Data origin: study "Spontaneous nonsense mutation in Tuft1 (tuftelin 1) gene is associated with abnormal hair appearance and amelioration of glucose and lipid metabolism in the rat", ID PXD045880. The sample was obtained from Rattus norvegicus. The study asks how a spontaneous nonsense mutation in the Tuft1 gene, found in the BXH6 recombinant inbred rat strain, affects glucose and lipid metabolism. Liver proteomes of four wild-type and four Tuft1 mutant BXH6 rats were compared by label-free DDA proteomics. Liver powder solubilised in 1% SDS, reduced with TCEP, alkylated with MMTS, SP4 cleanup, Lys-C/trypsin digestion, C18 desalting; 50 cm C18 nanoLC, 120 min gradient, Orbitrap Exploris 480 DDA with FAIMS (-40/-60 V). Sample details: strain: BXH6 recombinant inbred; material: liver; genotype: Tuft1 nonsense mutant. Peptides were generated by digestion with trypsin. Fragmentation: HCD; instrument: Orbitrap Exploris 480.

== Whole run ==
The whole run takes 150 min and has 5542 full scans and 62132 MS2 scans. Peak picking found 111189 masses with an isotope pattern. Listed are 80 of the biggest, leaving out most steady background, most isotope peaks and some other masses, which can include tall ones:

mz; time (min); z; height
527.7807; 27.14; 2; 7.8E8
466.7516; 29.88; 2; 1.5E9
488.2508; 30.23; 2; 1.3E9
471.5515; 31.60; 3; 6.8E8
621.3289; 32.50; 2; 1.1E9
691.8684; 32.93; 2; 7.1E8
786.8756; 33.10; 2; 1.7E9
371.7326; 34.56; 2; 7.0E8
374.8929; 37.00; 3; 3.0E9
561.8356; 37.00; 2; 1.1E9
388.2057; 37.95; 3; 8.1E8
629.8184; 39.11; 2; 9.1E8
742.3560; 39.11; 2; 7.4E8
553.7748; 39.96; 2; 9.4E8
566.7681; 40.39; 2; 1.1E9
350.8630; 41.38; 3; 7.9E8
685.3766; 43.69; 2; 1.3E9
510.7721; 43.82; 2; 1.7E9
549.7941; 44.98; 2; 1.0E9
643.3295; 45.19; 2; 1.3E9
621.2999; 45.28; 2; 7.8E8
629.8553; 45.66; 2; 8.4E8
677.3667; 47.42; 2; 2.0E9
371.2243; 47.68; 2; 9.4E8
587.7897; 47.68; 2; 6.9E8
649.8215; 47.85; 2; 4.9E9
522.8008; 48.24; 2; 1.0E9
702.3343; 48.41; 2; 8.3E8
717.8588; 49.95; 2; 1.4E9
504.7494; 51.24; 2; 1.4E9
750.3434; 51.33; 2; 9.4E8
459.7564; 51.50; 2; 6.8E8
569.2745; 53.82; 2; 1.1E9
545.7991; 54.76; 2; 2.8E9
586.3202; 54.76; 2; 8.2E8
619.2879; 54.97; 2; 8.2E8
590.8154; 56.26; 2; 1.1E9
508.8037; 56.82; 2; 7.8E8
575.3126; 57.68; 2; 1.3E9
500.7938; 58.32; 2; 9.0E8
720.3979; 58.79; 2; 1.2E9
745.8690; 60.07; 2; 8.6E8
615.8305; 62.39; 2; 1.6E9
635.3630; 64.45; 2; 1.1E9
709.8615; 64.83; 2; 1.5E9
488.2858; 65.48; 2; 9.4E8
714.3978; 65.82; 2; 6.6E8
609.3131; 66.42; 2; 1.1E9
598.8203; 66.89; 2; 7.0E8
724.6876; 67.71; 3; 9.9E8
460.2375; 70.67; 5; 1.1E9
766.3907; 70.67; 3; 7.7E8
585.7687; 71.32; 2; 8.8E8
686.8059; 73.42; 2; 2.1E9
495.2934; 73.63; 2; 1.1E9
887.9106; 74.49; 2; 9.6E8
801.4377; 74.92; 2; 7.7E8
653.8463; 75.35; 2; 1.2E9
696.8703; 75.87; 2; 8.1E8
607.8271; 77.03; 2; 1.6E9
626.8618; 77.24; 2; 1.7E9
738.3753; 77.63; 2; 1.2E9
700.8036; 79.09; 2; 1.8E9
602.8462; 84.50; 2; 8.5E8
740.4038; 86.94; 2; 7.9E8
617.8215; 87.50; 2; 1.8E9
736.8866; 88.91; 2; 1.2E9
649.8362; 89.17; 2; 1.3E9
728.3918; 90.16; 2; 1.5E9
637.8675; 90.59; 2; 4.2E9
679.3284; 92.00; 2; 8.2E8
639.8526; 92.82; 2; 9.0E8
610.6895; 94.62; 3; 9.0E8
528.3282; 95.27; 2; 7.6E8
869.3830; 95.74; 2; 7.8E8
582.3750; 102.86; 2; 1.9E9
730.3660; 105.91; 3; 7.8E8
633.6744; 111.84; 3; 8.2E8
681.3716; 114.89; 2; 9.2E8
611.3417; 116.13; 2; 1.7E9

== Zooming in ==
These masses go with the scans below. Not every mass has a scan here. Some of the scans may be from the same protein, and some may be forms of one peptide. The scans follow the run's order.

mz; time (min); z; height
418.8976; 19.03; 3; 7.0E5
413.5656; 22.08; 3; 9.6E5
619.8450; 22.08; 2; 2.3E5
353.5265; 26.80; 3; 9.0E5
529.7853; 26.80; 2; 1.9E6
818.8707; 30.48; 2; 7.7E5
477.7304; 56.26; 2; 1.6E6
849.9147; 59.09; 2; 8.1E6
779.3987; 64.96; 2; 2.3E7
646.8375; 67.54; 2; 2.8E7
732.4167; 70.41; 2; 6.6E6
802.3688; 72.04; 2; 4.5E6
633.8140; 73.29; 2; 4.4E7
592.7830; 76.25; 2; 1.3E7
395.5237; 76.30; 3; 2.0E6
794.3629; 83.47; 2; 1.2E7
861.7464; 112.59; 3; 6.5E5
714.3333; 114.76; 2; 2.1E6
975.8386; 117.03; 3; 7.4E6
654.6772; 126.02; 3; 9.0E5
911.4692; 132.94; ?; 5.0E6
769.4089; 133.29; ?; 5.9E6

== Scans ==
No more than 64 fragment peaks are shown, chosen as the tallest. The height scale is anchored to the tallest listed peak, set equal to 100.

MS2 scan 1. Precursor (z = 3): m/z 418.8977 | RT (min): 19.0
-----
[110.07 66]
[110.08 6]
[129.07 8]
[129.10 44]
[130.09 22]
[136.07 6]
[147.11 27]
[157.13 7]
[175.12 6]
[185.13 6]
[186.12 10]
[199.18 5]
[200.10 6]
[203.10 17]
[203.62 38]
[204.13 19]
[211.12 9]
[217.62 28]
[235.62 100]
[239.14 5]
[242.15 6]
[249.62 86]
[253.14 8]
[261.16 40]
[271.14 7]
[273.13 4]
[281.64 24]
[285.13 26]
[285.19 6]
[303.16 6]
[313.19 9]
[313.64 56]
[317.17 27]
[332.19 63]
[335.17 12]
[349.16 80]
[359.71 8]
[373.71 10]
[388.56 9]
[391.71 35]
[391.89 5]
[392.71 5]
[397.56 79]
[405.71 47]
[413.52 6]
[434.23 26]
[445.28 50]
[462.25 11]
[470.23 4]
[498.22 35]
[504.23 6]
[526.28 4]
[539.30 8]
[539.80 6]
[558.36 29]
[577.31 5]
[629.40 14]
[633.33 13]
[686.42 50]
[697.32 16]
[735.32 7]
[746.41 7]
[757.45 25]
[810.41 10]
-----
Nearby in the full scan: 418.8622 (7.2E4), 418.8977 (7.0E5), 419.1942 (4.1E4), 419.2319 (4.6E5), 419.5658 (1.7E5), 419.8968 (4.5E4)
Explained peaks: 110.07 (imm(H)), 129.07 (internal-AG), 129.10 (y1-H2O), 130.09 (y1-NH3), 147.11 (y1), 157.13 (internal-AI-CO), 185.13 (internal-AI), 186.12 (y2-H2O), 200.10 (internal-AGA), 204.13 (y2), 242.15 (internal-GAI), 249.62 (b4++), 261.16 (y3), 285.13 (b5++), 313.19 (internal-AGAI), 313.64 (b6++), 332.19 (y4), 349.16 (b7++), 397.56 (parent-CH4SO+++), 405.71 (b8++), 434.23 (b4-CH4SO), 445.28 (y5), 462.25 (b9++), 470.23 (a4), 498.22 (b4), 526.28 (b11++), 558.36 (y6), 629.40 (y7), 633.33 (b7-CH4SO), 686.42 (y8), 697.32 (b7), 746.41 (b8-CH4SO), 757.45 (y9), 810.41 (b8)
Best candidate: RM[+15.9949]GHAGAIIAGGK - 0.99
Protein: Succinate--CoA ligase [ADP/GDP-forming] subunit alpha, mitochondrial (Suclg1, P13086)

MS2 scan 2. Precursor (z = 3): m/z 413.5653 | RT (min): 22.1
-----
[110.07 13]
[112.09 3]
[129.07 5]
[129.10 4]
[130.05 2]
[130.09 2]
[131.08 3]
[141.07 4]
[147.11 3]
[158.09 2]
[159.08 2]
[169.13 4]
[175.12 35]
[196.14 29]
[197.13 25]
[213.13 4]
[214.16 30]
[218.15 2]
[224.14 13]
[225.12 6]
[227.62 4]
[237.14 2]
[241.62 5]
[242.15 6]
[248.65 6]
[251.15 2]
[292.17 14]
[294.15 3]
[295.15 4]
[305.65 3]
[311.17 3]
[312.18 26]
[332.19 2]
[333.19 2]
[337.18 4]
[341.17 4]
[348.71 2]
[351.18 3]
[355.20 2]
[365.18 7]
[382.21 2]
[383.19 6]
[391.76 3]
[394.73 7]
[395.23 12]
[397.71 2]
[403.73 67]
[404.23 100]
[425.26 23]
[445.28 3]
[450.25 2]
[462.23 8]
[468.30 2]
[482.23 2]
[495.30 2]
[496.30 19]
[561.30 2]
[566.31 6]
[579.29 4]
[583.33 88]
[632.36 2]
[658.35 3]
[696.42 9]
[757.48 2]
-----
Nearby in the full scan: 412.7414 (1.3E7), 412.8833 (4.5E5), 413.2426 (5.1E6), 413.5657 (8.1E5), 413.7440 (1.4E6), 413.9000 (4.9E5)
Relative to scan 1, the neutral mass is about 16.00 Da lighter. The peaks in common include scan 1's y1, y4 and y5. Moved by the same mass, divided by the ion's charge: that scan's b4 to 482.23, b4++ to 241.62, b6++ to 305.65, b7++ to 341.17, b8++ to 397.71.
Explained peaks: 110.07 (imm(H)), 112.09 (imm(R-NH3)), 129.10 (y1-H2O), 130.09 (y1-NH3), 131.08 (y3++), 147.11 (y1), 241.62 (b4++), 305.65 (b6++), 332.19 (y4), 341.17 (b7++), 397.71 (b8++), 445.28 (y5), 482.23 (b4)
Best candidate: RMGHAGAIIAGGK - 0.90
Protein: Succinate--CoA ligase [ADP/GDP-forming] subunit alpha, mitochondrial (Suclg1, P13086)
Probably co-isolated: VHNVEPVESAR, 3+, precursor 412.88. Ions: 175.12 (y1), 237.14 (b2), 333.19 (y3), 351.18 (b3), 450.25 (b4), 462.23 (y4), 561.30 (y5), 658.35 (y6)

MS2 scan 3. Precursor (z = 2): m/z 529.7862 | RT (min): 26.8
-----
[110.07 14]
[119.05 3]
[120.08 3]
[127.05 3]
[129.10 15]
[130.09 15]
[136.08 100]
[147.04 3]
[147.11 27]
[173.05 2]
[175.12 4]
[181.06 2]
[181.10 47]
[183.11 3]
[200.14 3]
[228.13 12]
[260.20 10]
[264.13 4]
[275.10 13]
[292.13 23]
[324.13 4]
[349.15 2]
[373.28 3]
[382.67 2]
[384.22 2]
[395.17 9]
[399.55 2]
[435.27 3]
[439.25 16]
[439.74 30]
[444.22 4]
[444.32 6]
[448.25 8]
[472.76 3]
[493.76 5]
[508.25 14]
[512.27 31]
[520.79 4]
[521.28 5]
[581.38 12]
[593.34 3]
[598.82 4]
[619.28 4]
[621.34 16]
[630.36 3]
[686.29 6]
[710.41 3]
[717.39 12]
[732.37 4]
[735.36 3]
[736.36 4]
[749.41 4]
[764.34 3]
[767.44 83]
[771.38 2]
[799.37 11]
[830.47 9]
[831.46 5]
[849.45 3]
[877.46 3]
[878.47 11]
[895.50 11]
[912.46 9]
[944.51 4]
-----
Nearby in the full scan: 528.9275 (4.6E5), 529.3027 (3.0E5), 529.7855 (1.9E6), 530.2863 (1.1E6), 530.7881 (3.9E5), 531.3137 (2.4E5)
Explained peaks: 110.07 (imm(H)), 129.10 (y1-H2O), 130.09 (y1-NH3), 136.08 (imm(Y)), 147.11 (y1), 260.20 (y2), 264.13 (a2), 275.10 (b2-NH3), 292.13 (b2), 324.13 (internal-GEH), 349.15 (b3), 373.28 (y3), 384.22 (y7++), 395.17 (internal-GEHA), 435.27 (internal-HALL), 439.25 (y8-H2O++), 439.74 (y8-NH3++), 444.32 (y4), 448.25 (y8++), 521.28 (parent-NH3++), 581.38 (y5), 686.29 (b6), 710.41 (y6), 767.44 (y7), 771.38 (a7), 799.37 (b7), 878.47 (y8-NH3), 895.50 (y8), 912.46 (b8)
Best candidate: YQGEHALLK - 0.99
Protein: CCA tRNA nucleotidyltransferase 1, mitochondrial (Trnt1, Q4VBH2)

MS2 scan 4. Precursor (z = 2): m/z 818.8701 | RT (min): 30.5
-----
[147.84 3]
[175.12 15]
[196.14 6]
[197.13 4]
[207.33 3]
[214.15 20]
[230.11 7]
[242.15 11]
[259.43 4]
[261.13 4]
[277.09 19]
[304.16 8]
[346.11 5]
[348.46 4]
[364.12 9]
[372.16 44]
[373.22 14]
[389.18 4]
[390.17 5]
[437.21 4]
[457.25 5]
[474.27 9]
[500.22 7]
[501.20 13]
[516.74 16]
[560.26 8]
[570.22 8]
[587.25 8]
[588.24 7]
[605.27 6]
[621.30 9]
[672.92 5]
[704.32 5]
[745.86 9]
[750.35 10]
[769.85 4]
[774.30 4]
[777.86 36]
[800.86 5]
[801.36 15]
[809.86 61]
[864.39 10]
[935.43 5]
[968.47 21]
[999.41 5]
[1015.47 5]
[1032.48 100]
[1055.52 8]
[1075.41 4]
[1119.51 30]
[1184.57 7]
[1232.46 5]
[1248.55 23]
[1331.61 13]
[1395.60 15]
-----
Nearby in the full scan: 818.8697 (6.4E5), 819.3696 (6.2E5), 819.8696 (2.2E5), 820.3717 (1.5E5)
Explained peaks: 175.12 (y1), 214.15 (a2), 242.15 (b2), 261.13 (internal-LM[+15.9949]), 277.09 (internal-M[+15.9949]E), 346.11 (internal-M[+15.9949]ES-H2O), 364.12 (internal-M[+15.9949]ES), 372.16 (b3-NH3), 373.22 (y3), 389.18 (b3), 390.17 (internal-LM[+15.9949]E), 457.25 (y4-NH3), 474.27 (y4), 500.22 (b4-H2O), 501.20 (b4-NH3), 516.74 (y9++), 560.26 (y10++), 587.25 (b5-H2O), 588.24 (b5-NH3), 605.27 (b5), 621.30 (y5), 750.35 (y6), 809.86 (parent-H2O++), 864.39 (y7), 935.43 (y8), 999.41 (b9-NH3), 1032.48 (y9), 1055.52 (y10-CH4SO), 1119.51 (y10), 1248.55 (y11), 1395.60 (y12)
Best candidate: QLM[+15.9949]ESPANEM[+15.9949]TPTR - 0.99
Protein: Cytosol aminopeptidase (Lap3, Q68FS4)

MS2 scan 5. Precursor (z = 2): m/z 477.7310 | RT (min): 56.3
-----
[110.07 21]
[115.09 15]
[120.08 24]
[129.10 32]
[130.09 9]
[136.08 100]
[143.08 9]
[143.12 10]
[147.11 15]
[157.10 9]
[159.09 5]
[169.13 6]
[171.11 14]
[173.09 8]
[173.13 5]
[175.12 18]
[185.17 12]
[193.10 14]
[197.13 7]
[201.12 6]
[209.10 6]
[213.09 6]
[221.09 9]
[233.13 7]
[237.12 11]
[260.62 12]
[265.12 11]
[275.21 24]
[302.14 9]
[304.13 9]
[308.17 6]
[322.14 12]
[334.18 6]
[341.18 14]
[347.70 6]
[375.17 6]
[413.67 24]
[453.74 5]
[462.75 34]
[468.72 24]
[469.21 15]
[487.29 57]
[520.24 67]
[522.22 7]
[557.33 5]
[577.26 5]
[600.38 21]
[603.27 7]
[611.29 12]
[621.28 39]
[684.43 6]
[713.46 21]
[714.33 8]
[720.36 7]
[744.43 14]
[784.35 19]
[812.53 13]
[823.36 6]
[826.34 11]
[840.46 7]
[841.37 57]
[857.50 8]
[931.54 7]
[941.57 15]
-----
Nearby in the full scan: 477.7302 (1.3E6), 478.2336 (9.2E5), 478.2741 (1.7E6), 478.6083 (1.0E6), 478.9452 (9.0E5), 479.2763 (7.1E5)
Explained peaks: 136.08 (imm(Y)), 143.12 (a2), 171.11 (b2), 175.12 (y1), 260.62 (y4++), 304.13 (internal-GYT-H2O), 322.14 (internal-GYT), 334.18 (b3), 520.24 (y4), 603.27 (y5-H2O), 621.28 (y5), 784.35 (y6), 823.36 (y7-H2O), 841.37 (y7)
Best candidate: LGYTPVC[+45.9877]R - 0.99
Protein: Platelet-activating factor acetylhydrolase IB subunit alpha1 (Pafah1b3, O35263)

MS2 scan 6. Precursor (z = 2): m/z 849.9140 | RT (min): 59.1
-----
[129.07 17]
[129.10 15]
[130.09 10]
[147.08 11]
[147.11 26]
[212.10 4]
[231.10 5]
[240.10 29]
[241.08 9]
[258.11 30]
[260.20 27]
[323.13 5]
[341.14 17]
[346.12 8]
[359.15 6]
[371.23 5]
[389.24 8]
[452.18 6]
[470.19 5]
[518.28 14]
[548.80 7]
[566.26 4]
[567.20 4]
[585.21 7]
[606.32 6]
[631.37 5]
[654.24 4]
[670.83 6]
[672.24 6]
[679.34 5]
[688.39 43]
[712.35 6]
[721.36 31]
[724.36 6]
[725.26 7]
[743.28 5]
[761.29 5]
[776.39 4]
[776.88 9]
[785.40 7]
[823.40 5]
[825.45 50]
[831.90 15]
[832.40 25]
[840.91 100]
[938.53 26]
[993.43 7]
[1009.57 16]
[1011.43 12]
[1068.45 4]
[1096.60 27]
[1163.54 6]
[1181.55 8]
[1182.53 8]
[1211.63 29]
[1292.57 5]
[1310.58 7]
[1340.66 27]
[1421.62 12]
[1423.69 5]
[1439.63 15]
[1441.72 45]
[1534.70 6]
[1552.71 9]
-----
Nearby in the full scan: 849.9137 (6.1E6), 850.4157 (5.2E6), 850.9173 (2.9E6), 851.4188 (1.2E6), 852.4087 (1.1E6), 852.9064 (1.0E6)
Explained peaks: 129.10 (y1-H2O), 130.09 (y1-NH3), 147.11 (y1), 231.10 (internal-TE), 240.10 (b2-H2O), 241.08 (b2-NH3), 258.11 (b2), 260.20 (y2), 341.14 (b3-H2O), 346.12 (internal-TED), 359.15 (b3), 371.23 (y3-H2O), 389.24 (y3), 470.19 (b4-H2O), 518.28 (y4), 548.80 (y10++), 585.21 (b5-H2O), 606.32 (y11++), 631.37 (y5), 670.83 (y12++), 672.24 (b6-H2O), 688.39 (y6), 712.35 (y13-H2O++), 721.36 (y13++), 743.28 (b7-H2O), 761.29 (b7), 776.39 (y14-H2O++), 776.88 (y14-NH3++), 785.40 (y14++), 825.45 (y7), 840.91 (parent-H2O++), 938.53 (y8), 993.43 (b9-H2O), 1009.57 (y9), 1011.43 (b9), 1068.45 (b10), 1096.60 (y10), 1163.54 (b11-H2O), 1181.55 (b11), 1211.63 (y11), 1292.57 (b12-H2O), 1310.58 (b12), 1340.66 (y12), 1421.62 (b13-H2O), 1423.69 (y13-H2O), 1439.63 (b13), 1441.72 (y13), 1534.70 (b14-H2O), 1552.71 (b14)
Best candidate: EQTEDSALHGIEELK - 0.99
Protein: Glucokinase regulatory protein (Gckr, Q07071)

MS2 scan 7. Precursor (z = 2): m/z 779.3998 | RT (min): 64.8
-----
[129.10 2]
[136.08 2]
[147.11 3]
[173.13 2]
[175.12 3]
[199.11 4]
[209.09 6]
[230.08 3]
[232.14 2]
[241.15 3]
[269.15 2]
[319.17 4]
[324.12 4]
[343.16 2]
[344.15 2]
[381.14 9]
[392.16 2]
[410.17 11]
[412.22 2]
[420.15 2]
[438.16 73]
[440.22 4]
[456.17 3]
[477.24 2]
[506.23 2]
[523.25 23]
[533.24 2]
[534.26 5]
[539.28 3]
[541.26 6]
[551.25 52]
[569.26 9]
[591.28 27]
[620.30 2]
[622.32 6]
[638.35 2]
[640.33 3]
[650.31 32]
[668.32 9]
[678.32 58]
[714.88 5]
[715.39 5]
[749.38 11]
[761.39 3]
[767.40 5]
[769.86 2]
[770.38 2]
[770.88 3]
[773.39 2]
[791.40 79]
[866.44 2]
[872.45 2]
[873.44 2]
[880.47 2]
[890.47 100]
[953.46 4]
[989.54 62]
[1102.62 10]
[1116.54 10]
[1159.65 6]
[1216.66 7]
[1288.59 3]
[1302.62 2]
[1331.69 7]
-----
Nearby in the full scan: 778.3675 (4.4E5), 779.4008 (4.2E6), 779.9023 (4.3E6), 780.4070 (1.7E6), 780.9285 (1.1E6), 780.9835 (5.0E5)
Explained peaks: 175.12 (y1), 199.11 (a2), 209.09 (b2-H2O), 230.08 (internal-DGG), 232.14 (y2), 319.17 (y3), 324.12 (b3-H2O), 343.16 (internal-DGGL), 381.14 (b4-H2O), 438.16 (b5-H2O), 456.17 (b5), 477.24 (y5), 534.26 (y6), 539.28 (internal-PDGGLV), 541.26 (a6), 551.25 (b6-H2O), 569.26 (b6), 591.28 (y7), 640.33 (a7), 650.31 (b7-H2O), 668.32 (b7), 678.32 (y8), 714.88 (y16++), 749.38 (b8-H2O), 767.40 (b8), 770.88 (parent-NH3++), 773.39 (y9-H2O), 791.40 (y9), 872.45 (y10-H2O), 873.44 (y10-NH3), 880.47 (b9), 890.47 (y10), 989.54 (y11), 1102.62 (y12), 1159.65 (y13), 1216.66 (y14), 1331.69 (y15)
Best candidate: EPDGGLVVLSGGGTSGR - 0.99
Protein: Glucokinase regulatory protein (Gckr, Q07071)

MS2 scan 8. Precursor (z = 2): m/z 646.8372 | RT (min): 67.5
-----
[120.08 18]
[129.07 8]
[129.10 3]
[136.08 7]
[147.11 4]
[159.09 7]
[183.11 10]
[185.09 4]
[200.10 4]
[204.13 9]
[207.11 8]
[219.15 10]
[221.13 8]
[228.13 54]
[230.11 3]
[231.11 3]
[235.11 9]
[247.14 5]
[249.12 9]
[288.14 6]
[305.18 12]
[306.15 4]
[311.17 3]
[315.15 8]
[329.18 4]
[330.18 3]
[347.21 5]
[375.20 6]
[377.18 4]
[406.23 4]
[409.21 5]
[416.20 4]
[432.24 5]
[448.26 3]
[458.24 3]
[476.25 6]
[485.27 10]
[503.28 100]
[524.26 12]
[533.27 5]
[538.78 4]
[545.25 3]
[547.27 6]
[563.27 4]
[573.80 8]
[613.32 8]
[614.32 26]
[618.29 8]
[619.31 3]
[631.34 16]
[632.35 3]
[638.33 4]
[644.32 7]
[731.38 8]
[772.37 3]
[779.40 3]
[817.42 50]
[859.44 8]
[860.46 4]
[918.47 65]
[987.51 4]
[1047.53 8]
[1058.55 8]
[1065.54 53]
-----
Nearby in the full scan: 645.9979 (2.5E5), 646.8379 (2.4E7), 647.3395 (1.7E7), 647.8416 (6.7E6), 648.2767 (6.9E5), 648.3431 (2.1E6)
Explained peaks: 120.08 (imm(F)), 129.07 (b2), 129.10 (y1-H2O), 147.11 (y1), 159.09 (imm(W)), 204.13 (y2), 219.15 (internal-VF-CO), 221.13 (internal-FT-CO), 228.13 (b3), 231.11 (internal-FT-H2O), 247.14 (internal-VF), 249.12 (internal-FT), 288.14 (internal-TW), 305.18 (y3), 315.15 (internal-WQ), 347.21 (a4), 375.20 (b4), 406.23 (y4), 409.21 (y7++), 448.26 (a5), 458.24 (b5-H2O), 476.25 (b5), 485.27 (y5-H2O), 503.28 (y5), 524.26 (y9-H2O++), 533.27 (y9++), 573.80 (y10-H2O++), 614.32 (y6-NH3), 631.34 (y6), 638.33 (parent-NH3++), 644.32 (b6-H2O), 817.42 (y7), 918.47 (y8), 1047.53 (y9-H2O), 1065.54 (y9)
Best candidate: GAVFTWQPTTGK - 0.99
Protein: BWK3 (Q5VLR6)

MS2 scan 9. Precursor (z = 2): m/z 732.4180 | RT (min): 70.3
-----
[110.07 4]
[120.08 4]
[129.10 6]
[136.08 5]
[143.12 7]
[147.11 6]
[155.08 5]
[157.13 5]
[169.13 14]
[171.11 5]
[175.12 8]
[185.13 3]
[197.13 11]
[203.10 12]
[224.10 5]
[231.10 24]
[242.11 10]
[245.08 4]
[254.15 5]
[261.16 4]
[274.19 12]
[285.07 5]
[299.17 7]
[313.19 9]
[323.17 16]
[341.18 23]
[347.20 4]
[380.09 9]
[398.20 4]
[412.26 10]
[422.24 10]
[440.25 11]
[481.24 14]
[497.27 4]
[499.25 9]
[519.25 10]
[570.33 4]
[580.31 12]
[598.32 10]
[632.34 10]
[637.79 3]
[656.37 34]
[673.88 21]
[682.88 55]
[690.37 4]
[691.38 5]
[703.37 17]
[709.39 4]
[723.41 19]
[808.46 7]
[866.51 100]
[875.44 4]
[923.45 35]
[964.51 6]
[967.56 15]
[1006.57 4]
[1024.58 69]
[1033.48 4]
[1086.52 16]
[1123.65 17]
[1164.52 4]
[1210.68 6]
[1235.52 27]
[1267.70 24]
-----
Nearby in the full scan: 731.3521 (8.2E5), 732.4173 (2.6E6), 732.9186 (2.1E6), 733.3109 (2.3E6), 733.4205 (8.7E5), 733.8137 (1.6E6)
Explained peaks: 155.08 (internal-PG), 169.13 (a2), 175.12 (y1), 197.13 (b2), 224.10 (internal-PGS-H2O), 242.11 (internal-PGS), 254.15 (b3), 274.19 (y2), 313.19 (a4), 323.17 (b4-H2O), 341.18 (b4), 398.20 (internal-PGSVG), 412.26 (a5), 422.24 (b5-H2O), 440.25 (b5), 497.27 (b6), 499.25 (internal-PGSVGT), 570.33 (a7), 580.31 (b7-H2O), 598.32 (b7), 656.37 (y6), 673.88 (y14-H2O++), 682.88 (y14++), 723.41 (parent-H2O++), 808.46 (b9), 866.51 (y8), 967.56 (y9), 1006.57 (y10-H2O), 1024.58 (y10), 1123.65 (y11), 1210.68 (y12), 1267.70 (y13)
Best candidate: VPGSVGTPLPGVEVR - 0.99
Protein: Acyl-CoA synthetase family member 3 (Acsf3, D3ZUX7)
Probably co-isolated: TEC[+45.9877]YGYALGDATR, 2+, precursor 733.31. Ions: 231.10 (b2), 347.20 (y3), 380.09 (b3), 519.25 (y5), 632.34 (y6), 703.37 (y7), 923.45 (y9), 1086.52 (y10), 1235.52 (y11)

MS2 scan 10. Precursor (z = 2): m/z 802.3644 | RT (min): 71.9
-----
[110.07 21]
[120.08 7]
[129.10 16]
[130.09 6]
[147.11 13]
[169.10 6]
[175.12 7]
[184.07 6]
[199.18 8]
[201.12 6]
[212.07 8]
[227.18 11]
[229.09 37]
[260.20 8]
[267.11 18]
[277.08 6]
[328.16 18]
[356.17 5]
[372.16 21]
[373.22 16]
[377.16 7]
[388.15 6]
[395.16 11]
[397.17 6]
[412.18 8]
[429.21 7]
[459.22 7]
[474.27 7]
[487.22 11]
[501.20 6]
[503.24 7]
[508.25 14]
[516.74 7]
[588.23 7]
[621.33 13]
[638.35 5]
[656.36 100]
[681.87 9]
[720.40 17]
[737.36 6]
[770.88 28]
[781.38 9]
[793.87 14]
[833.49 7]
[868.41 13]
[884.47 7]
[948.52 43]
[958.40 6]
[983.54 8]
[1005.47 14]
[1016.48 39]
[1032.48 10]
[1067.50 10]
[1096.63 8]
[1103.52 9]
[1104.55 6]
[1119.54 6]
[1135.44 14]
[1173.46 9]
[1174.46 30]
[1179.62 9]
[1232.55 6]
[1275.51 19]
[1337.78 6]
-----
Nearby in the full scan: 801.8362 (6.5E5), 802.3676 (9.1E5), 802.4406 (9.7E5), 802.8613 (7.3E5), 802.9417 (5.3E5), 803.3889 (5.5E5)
Against scan 4, the neutral mass is about 33.01 Da lighter. Shared peaks include that scan's y1, y3 and y4.
Explained peaks: 175.12 (y1), 372.16 (b3), 373.22 (y3), 474.27 (y4), 501.20 (b4), 588.23 (b5), 1016.48 (y9), 1103.52 (y10), 1232.55 (y11)
Best candidate: [-17.0265]-QLM[+15.9949]ESPANEMTPTR - 0.90
Protein: Cytosol aminopeptidase (Lap3, Q68FS4)

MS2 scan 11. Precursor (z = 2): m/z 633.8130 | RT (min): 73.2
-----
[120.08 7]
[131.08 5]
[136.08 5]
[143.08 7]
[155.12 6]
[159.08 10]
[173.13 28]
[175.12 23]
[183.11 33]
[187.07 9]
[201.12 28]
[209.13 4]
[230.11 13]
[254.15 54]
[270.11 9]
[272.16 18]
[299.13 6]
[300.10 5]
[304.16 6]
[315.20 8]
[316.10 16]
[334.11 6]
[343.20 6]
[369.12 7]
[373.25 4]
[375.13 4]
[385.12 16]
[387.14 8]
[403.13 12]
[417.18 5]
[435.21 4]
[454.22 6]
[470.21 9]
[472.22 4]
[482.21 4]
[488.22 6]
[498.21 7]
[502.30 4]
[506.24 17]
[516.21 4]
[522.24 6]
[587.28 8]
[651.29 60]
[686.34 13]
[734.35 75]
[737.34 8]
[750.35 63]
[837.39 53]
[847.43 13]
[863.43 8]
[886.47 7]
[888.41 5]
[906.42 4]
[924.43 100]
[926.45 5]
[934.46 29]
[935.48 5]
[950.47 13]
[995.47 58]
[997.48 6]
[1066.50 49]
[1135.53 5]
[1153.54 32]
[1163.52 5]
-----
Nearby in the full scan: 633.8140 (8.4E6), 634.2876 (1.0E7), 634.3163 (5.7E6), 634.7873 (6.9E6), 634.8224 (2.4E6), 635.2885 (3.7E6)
Explained peaks: 131.08 (internal-SA-CO), 143.08 (internal-AA), 159.08 (internal-SA), 173.13 (a2), 175.12 (y1), 183.11 (b2-H2O), 201.12 (b2), 230.11 (internal-SAA), 254.15 (b3-H2O), 272.16 (b3), 315.20 (a4), 343.20 (b4), 373.25 (y3), 502.30 (y4), 651.29 (y5), 837.39 (y7), 906.42 (y8-H2O), 924.43 (y8), 995.47 (y9), 1066.50 (y10), 1135.53 (y11-H2O), 1153.54 (y11)
Best candidate: LSAASSVC[+45.9877]EVVR - 0.99
Protein: Glucokinase regulatory protein (Gckr, Q07071)

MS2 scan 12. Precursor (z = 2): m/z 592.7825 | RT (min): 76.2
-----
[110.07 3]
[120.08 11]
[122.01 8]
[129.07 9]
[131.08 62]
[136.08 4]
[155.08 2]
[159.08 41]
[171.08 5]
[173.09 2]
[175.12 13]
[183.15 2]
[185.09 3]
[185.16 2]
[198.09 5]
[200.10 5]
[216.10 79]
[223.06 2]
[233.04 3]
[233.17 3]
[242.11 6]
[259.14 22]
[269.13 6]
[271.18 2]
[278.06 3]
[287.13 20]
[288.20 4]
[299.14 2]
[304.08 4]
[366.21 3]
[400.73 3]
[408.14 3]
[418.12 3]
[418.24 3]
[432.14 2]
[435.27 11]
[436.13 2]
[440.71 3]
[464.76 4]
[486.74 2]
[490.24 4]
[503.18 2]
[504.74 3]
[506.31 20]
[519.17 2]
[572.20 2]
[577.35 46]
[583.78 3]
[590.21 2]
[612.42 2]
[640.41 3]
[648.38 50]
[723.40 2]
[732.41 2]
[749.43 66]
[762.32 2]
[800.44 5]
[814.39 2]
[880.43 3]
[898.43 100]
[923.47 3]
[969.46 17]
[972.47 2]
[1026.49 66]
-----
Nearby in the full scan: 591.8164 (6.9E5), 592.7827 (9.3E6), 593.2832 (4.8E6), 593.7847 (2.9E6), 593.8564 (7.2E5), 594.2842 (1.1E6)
Explained peaks: 120.08 (imm(F)), 129.07 (internal-AG), 131.08 (a2), 155.08 (internal-TA-H2O), 159.08 (b2), 173.09 (internal-TA), 175.12 (y1), 198.09 (b3-H2O), 200.10 (internal-AGA), 216.10 (b3), 259.14 (a4), 269.13 (b4-H2O), 271.18 (y2-NH3), 278.06 (internal-GAC[+45.9877]), 287.13 (b4), 288.20 (y2), 366.21 (y7-H2O++), 408.14 (a5), 418.12 (b5-H2O), 418.24 (y3-NH3), 435.27 (y3), 436.13 (b5), 440.71 (y8-H2O++), 504.74 (y10-H2O++), 506.31 (y4), 519.17 (b6-H2O), 577.35 (y5), 583.78 (parent-H2O++), 590.21 (b7-H2O), 648.38 (y6), 732.41 (y7-NH3), 749.43 (y7), 898.43 (y8), 969.46 (y9), 1026.49 (y10)
Best candidate: SAGAC[+45.9877]TAAAFLR - 0.99
Protein: Cytosol aminopeptidase (Lap3, Q68FS4)

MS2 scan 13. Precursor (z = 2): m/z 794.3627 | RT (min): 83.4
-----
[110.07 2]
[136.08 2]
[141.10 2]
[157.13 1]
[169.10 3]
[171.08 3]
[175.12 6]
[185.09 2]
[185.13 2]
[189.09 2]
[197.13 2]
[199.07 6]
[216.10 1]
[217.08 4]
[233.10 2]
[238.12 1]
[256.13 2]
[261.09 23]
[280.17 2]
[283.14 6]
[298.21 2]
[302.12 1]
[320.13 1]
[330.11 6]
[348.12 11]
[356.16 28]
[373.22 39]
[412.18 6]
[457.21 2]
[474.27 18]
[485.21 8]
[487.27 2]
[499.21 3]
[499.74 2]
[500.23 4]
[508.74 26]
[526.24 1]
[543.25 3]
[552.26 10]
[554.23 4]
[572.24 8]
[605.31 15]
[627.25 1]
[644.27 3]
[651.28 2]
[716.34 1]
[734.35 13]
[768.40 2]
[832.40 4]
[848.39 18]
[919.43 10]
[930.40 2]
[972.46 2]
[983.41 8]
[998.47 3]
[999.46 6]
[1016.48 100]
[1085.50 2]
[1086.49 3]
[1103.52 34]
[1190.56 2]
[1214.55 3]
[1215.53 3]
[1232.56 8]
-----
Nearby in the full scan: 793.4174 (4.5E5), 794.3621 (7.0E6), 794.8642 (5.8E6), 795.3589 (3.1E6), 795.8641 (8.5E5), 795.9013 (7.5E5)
Against scan 10, the neutral mass is about 16.00 Da lighter. The peaks in common include scan 10's y1, y3, y4, y9, y10 and y11. Shifted by that mass: that scan's b3 to 356.16, b4 to 485.21, b5 to 572.24.
Explained peaks: 141.10 (internal-PA-CO), 169.10 (internal-PA), 175.12 (y1), 185.09 (internal-SP), 189.09 (internal-ES-CO), 197.13 (a2), 199.07 (internal-ES-H2O), 217.08 (internal-ES), 233.10 (internal-MT), 238.12 (internal-SPA-H2O), 256.13 (internal-SPA), 261.09 (internal-ME), 283.14 (internal-PAN), 330.11 (internal-MES-H2O), 348.12 (internal-MES), 356.16 (b3), 373.22 (y3), 412.18 (internal-PANE), 457.21 (a4), 474.27 (y4), 485.21 (b4), 499.74 (y9-H2O++), 500.23 (y9-NH3++), 508.74 (y9++), 552.26 (y10++), 554.23 (b5-H2O), 572.24 (b5), 605.31 (y5), 644.27 (internal-PANEMT), 651.28 (b6-H2O), 716.34 (y6-H2O), 734.35 (y6), 848.39 (y7), 919.43 (y8), 983.41 (b9), 998.47 (y9-H2O), 999.46 (y9-NH3), 1016.48 (y9), 1085.50 (y10-H2O), 1086.49 (y10-NH3), 1103.52 (y10), 1214.55 (y11-H2O), 1215.53 (y11-NH3), 1232.56 (y11)
Best candidate: [-17.0265]-QLMESPANEMTPTR - 0.99
Protein: Cytosol aminopeptidase (Lap3, Q68FS4)

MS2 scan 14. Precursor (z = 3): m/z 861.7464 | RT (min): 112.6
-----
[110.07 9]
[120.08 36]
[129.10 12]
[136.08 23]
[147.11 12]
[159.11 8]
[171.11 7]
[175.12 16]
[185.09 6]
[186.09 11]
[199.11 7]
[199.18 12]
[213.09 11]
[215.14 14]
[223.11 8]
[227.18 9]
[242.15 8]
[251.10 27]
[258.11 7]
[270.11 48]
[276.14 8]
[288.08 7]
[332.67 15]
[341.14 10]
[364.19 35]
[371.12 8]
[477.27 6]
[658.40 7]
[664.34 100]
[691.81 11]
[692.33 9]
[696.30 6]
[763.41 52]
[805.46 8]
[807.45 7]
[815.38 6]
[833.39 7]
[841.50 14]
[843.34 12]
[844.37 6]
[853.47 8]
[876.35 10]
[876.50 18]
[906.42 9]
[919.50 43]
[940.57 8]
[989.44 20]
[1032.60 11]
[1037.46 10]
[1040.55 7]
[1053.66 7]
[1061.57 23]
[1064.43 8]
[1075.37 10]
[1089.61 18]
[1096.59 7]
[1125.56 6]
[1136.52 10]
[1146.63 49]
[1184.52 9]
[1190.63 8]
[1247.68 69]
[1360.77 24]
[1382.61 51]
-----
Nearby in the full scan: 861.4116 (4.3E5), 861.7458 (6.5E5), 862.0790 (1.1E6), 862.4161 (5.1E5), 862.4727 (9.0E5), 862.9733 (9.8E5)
Explained peaks: 120.08 (imm(F)), 136.08 (imm(Y)), 175.12 (y1), 199.18 (a2), 227.18 (b2), 332.67 (y5++), 664.34 (y5), 763.41 (y6), 876.35 (b8), 876.50 (y7), 989.44 (b9), 1061.57 (y9), 1136.52 (b10), 1190.63 (y10)
Best candidate: LLGQC[+45.9877]DAEIFQEEGQIVPTYQR - 0.90
Protein: Glucokinase regulatory protein (Gckr, Q07071)
Probably co-isolated: SYIITGGLGGFGLELAR, 2+, precursor 862.47. Ions: 251.10 (b2), 364.19 (b3), 477.27 (b4), 805.46 (y7), 919.50 (y9), 1089.61 (y11), 1146.63 (y12), 1247.68 (y13), 1360.77 (y14)

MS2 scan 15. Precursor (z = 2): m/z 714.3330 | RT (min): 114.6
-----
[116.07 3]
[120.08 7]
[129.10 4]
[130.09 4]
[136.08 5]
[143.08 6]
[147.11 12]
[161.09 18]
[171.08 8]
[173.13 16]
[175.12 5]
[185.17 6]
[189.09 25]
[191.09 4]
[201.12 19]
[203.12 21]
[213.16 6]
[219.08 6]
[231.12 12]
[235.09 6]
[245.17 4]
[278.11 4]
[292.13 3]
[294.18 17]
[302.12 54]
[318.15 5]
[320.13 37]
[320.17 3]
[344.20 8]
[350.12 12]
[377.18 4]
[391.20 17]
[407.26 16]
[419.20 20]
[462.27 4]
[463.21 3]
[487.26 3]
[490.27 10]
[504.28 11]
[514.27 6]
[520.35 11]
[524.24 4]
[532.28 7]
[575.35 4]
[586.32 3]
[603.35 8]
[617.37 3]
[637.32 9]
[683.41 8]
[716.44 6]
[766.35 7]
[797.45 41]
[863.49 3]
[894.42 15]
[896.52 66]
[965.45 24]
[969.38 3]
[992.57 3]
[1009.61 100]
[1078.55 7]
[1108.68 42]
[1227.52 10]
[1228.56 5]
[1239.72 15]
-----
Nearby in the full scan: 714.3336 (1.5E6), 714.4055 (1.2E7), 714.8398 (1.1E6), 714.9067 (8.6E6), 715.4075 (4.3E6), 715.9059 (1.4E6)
Explained peaks: 173.13 (a2), 175.12 (y1), 201.12 (b2), 350.12 (b3), 463.21 (b4), 524.24 (y4), 637.32 (y5), 766.35 (y6), 894.42 (y7), 965.45 (y8), 1078.55 (y9), 1227.52 (y10)
Best candidate: SLC[+45.9877]LAQEIC[+45.9877]SLR - 0.99
Protein: Acyl-CoA synthetase family member 3 (Acsf3, D3ZUX7)
Probably co-isolated: TSMVLVNYLLFK, 2+, precursor 714.40. Ions: 147.11 (y1), 189.09 (b2), 294.18 (y2), 320.13 (b3), 407.26 (y3), 419.20 (b4), 520.35 (y4), 532.28 (b5), 683.41 (y5), 797.45 (y6), 896.52 (y7), 1009.61 (y8), 1108.68 (y9), 1239.72 (y10)

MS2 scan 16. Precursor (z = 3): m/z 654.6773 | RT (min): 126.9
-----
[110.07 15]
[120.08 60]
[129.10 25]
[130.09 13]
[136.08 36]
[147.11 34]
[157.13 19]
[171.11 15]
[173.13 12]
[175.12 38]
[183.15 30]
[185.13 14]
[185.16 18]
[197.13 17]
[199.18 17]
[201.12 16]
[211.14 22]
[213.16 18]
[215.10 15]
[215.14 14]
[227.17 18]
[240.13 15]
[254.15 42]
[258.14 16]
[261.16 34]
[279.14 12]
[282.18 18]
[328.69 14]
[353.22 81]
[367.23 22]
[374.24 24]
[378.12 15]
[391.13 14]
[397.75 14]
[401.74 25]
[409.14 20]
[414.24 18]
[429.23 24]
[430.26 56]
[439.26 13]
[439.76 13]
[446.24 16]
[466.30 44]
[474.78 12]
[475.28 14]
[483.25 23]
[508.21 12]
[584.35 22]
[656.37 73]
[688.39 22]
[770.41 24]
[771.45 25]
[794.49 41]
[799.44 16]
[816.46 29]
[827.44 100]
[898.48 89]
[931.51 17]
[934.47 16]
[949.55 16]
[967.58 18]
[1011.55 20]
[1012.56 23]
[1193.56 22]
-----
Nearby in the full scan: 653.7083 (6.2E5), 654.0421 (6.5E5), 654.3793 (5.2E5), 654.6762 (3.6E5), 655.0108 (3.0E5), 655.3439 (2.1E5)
Explained peaks: 129.10 (y1-H2O), 130.09 (y1-NH3), 147.11 (y1), 215.10 (b2), 258.14 (a3), 261.16 (y2), 374.24 (y3), 656.37 (b7), 688.39 (y6), 799.44 (y7-NH3), 816.46 (y7), 1193.56 (y10)
Best candidate: VDASVALLC[+45.9877]DIQNTVINK - 0.90
Protein: Short/branched chain specific acyl-CoA dehydrogenase, mitochondrial (Acadsb, P70584)

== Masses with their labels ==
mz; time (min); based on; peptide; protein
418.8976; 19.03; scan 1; RM[+15.9949]GHAGAIIAGGK; Suclg1
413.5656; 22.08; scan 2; RMGHAGAIIAGGK; Suclg1
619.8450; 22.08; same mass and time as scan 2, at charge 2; RMGHAGAIIAGGK; Suclg1
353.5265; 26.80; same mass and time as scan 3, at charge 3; YQGEHALLK; Trnt1
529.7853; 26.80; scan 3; YQGEHALLK; Trnt1
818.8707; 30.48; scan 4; QLM[+15.9949]ESPANEM[+15.9949]TPTR; Lap3
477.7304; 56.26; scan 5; LGYTPVC[+45.9877]R; Pafah1b3
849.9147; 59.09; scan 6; EQTEDSALHGIEELK; Gckr
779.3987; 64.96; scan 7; EPDGGLVVLSGGGTSGR; Gckr
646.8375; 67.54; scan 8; GAVFTWQPTTGK; BWK3 (Q5VLR6)
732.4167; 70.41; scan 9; VPGSVGTPLPGVEVR; Acsf3
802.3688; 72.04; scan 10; [-17.0265]-QLM[+15.9949]ESPANEMTPTR; Lap3
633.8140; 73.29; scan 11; LSAASSVC[+45.9877]EVVR; Gckr
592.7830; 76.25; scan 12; SAGAC[+45.9877]TAAAFLR; Lap3
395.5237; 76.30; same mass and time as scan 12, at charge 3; SAGAC[+45.9877]TAAAFLR; Lap3
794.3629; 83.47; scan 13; [-17.0265]-QLMESPANEMTPTR; Lap3
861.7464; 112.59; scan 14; LLGQC[+45.9877]DAEIFQEEGQIVPTYQR; Gckr
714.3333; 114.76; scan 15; SLC[+45.9877]LAQEIC[+45.9877]SLR; Acsf3
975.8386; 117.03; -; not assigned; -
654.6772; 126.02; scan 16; VDASVALLC[+45.9877]DIQNTVINK; Acadsb
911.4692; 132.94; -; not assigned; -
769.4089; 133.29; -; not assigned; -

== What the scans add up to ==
- Scans 4, 10, 12 and 13: 2 peptides of Cytosol aminopeptidase (Lap3, Q68FS4). These scans cover residues 201-214 and 458-469 of its 519 residues.
- Scans 6, 7, 11 and 14: 4 peptides of Glucokinase regulatory protein (Gckr, Q07071). These scans cover residues 52-73, 96-112, 150-164 and 591-602 of its 627 residues.
- Scans 9 and 15: 2 peptides of Acyl-CoA synthetase family member 3 (Acsf3, D3ZUX7). These scans cover residues 158-169 and 456-470 of its 666 residues.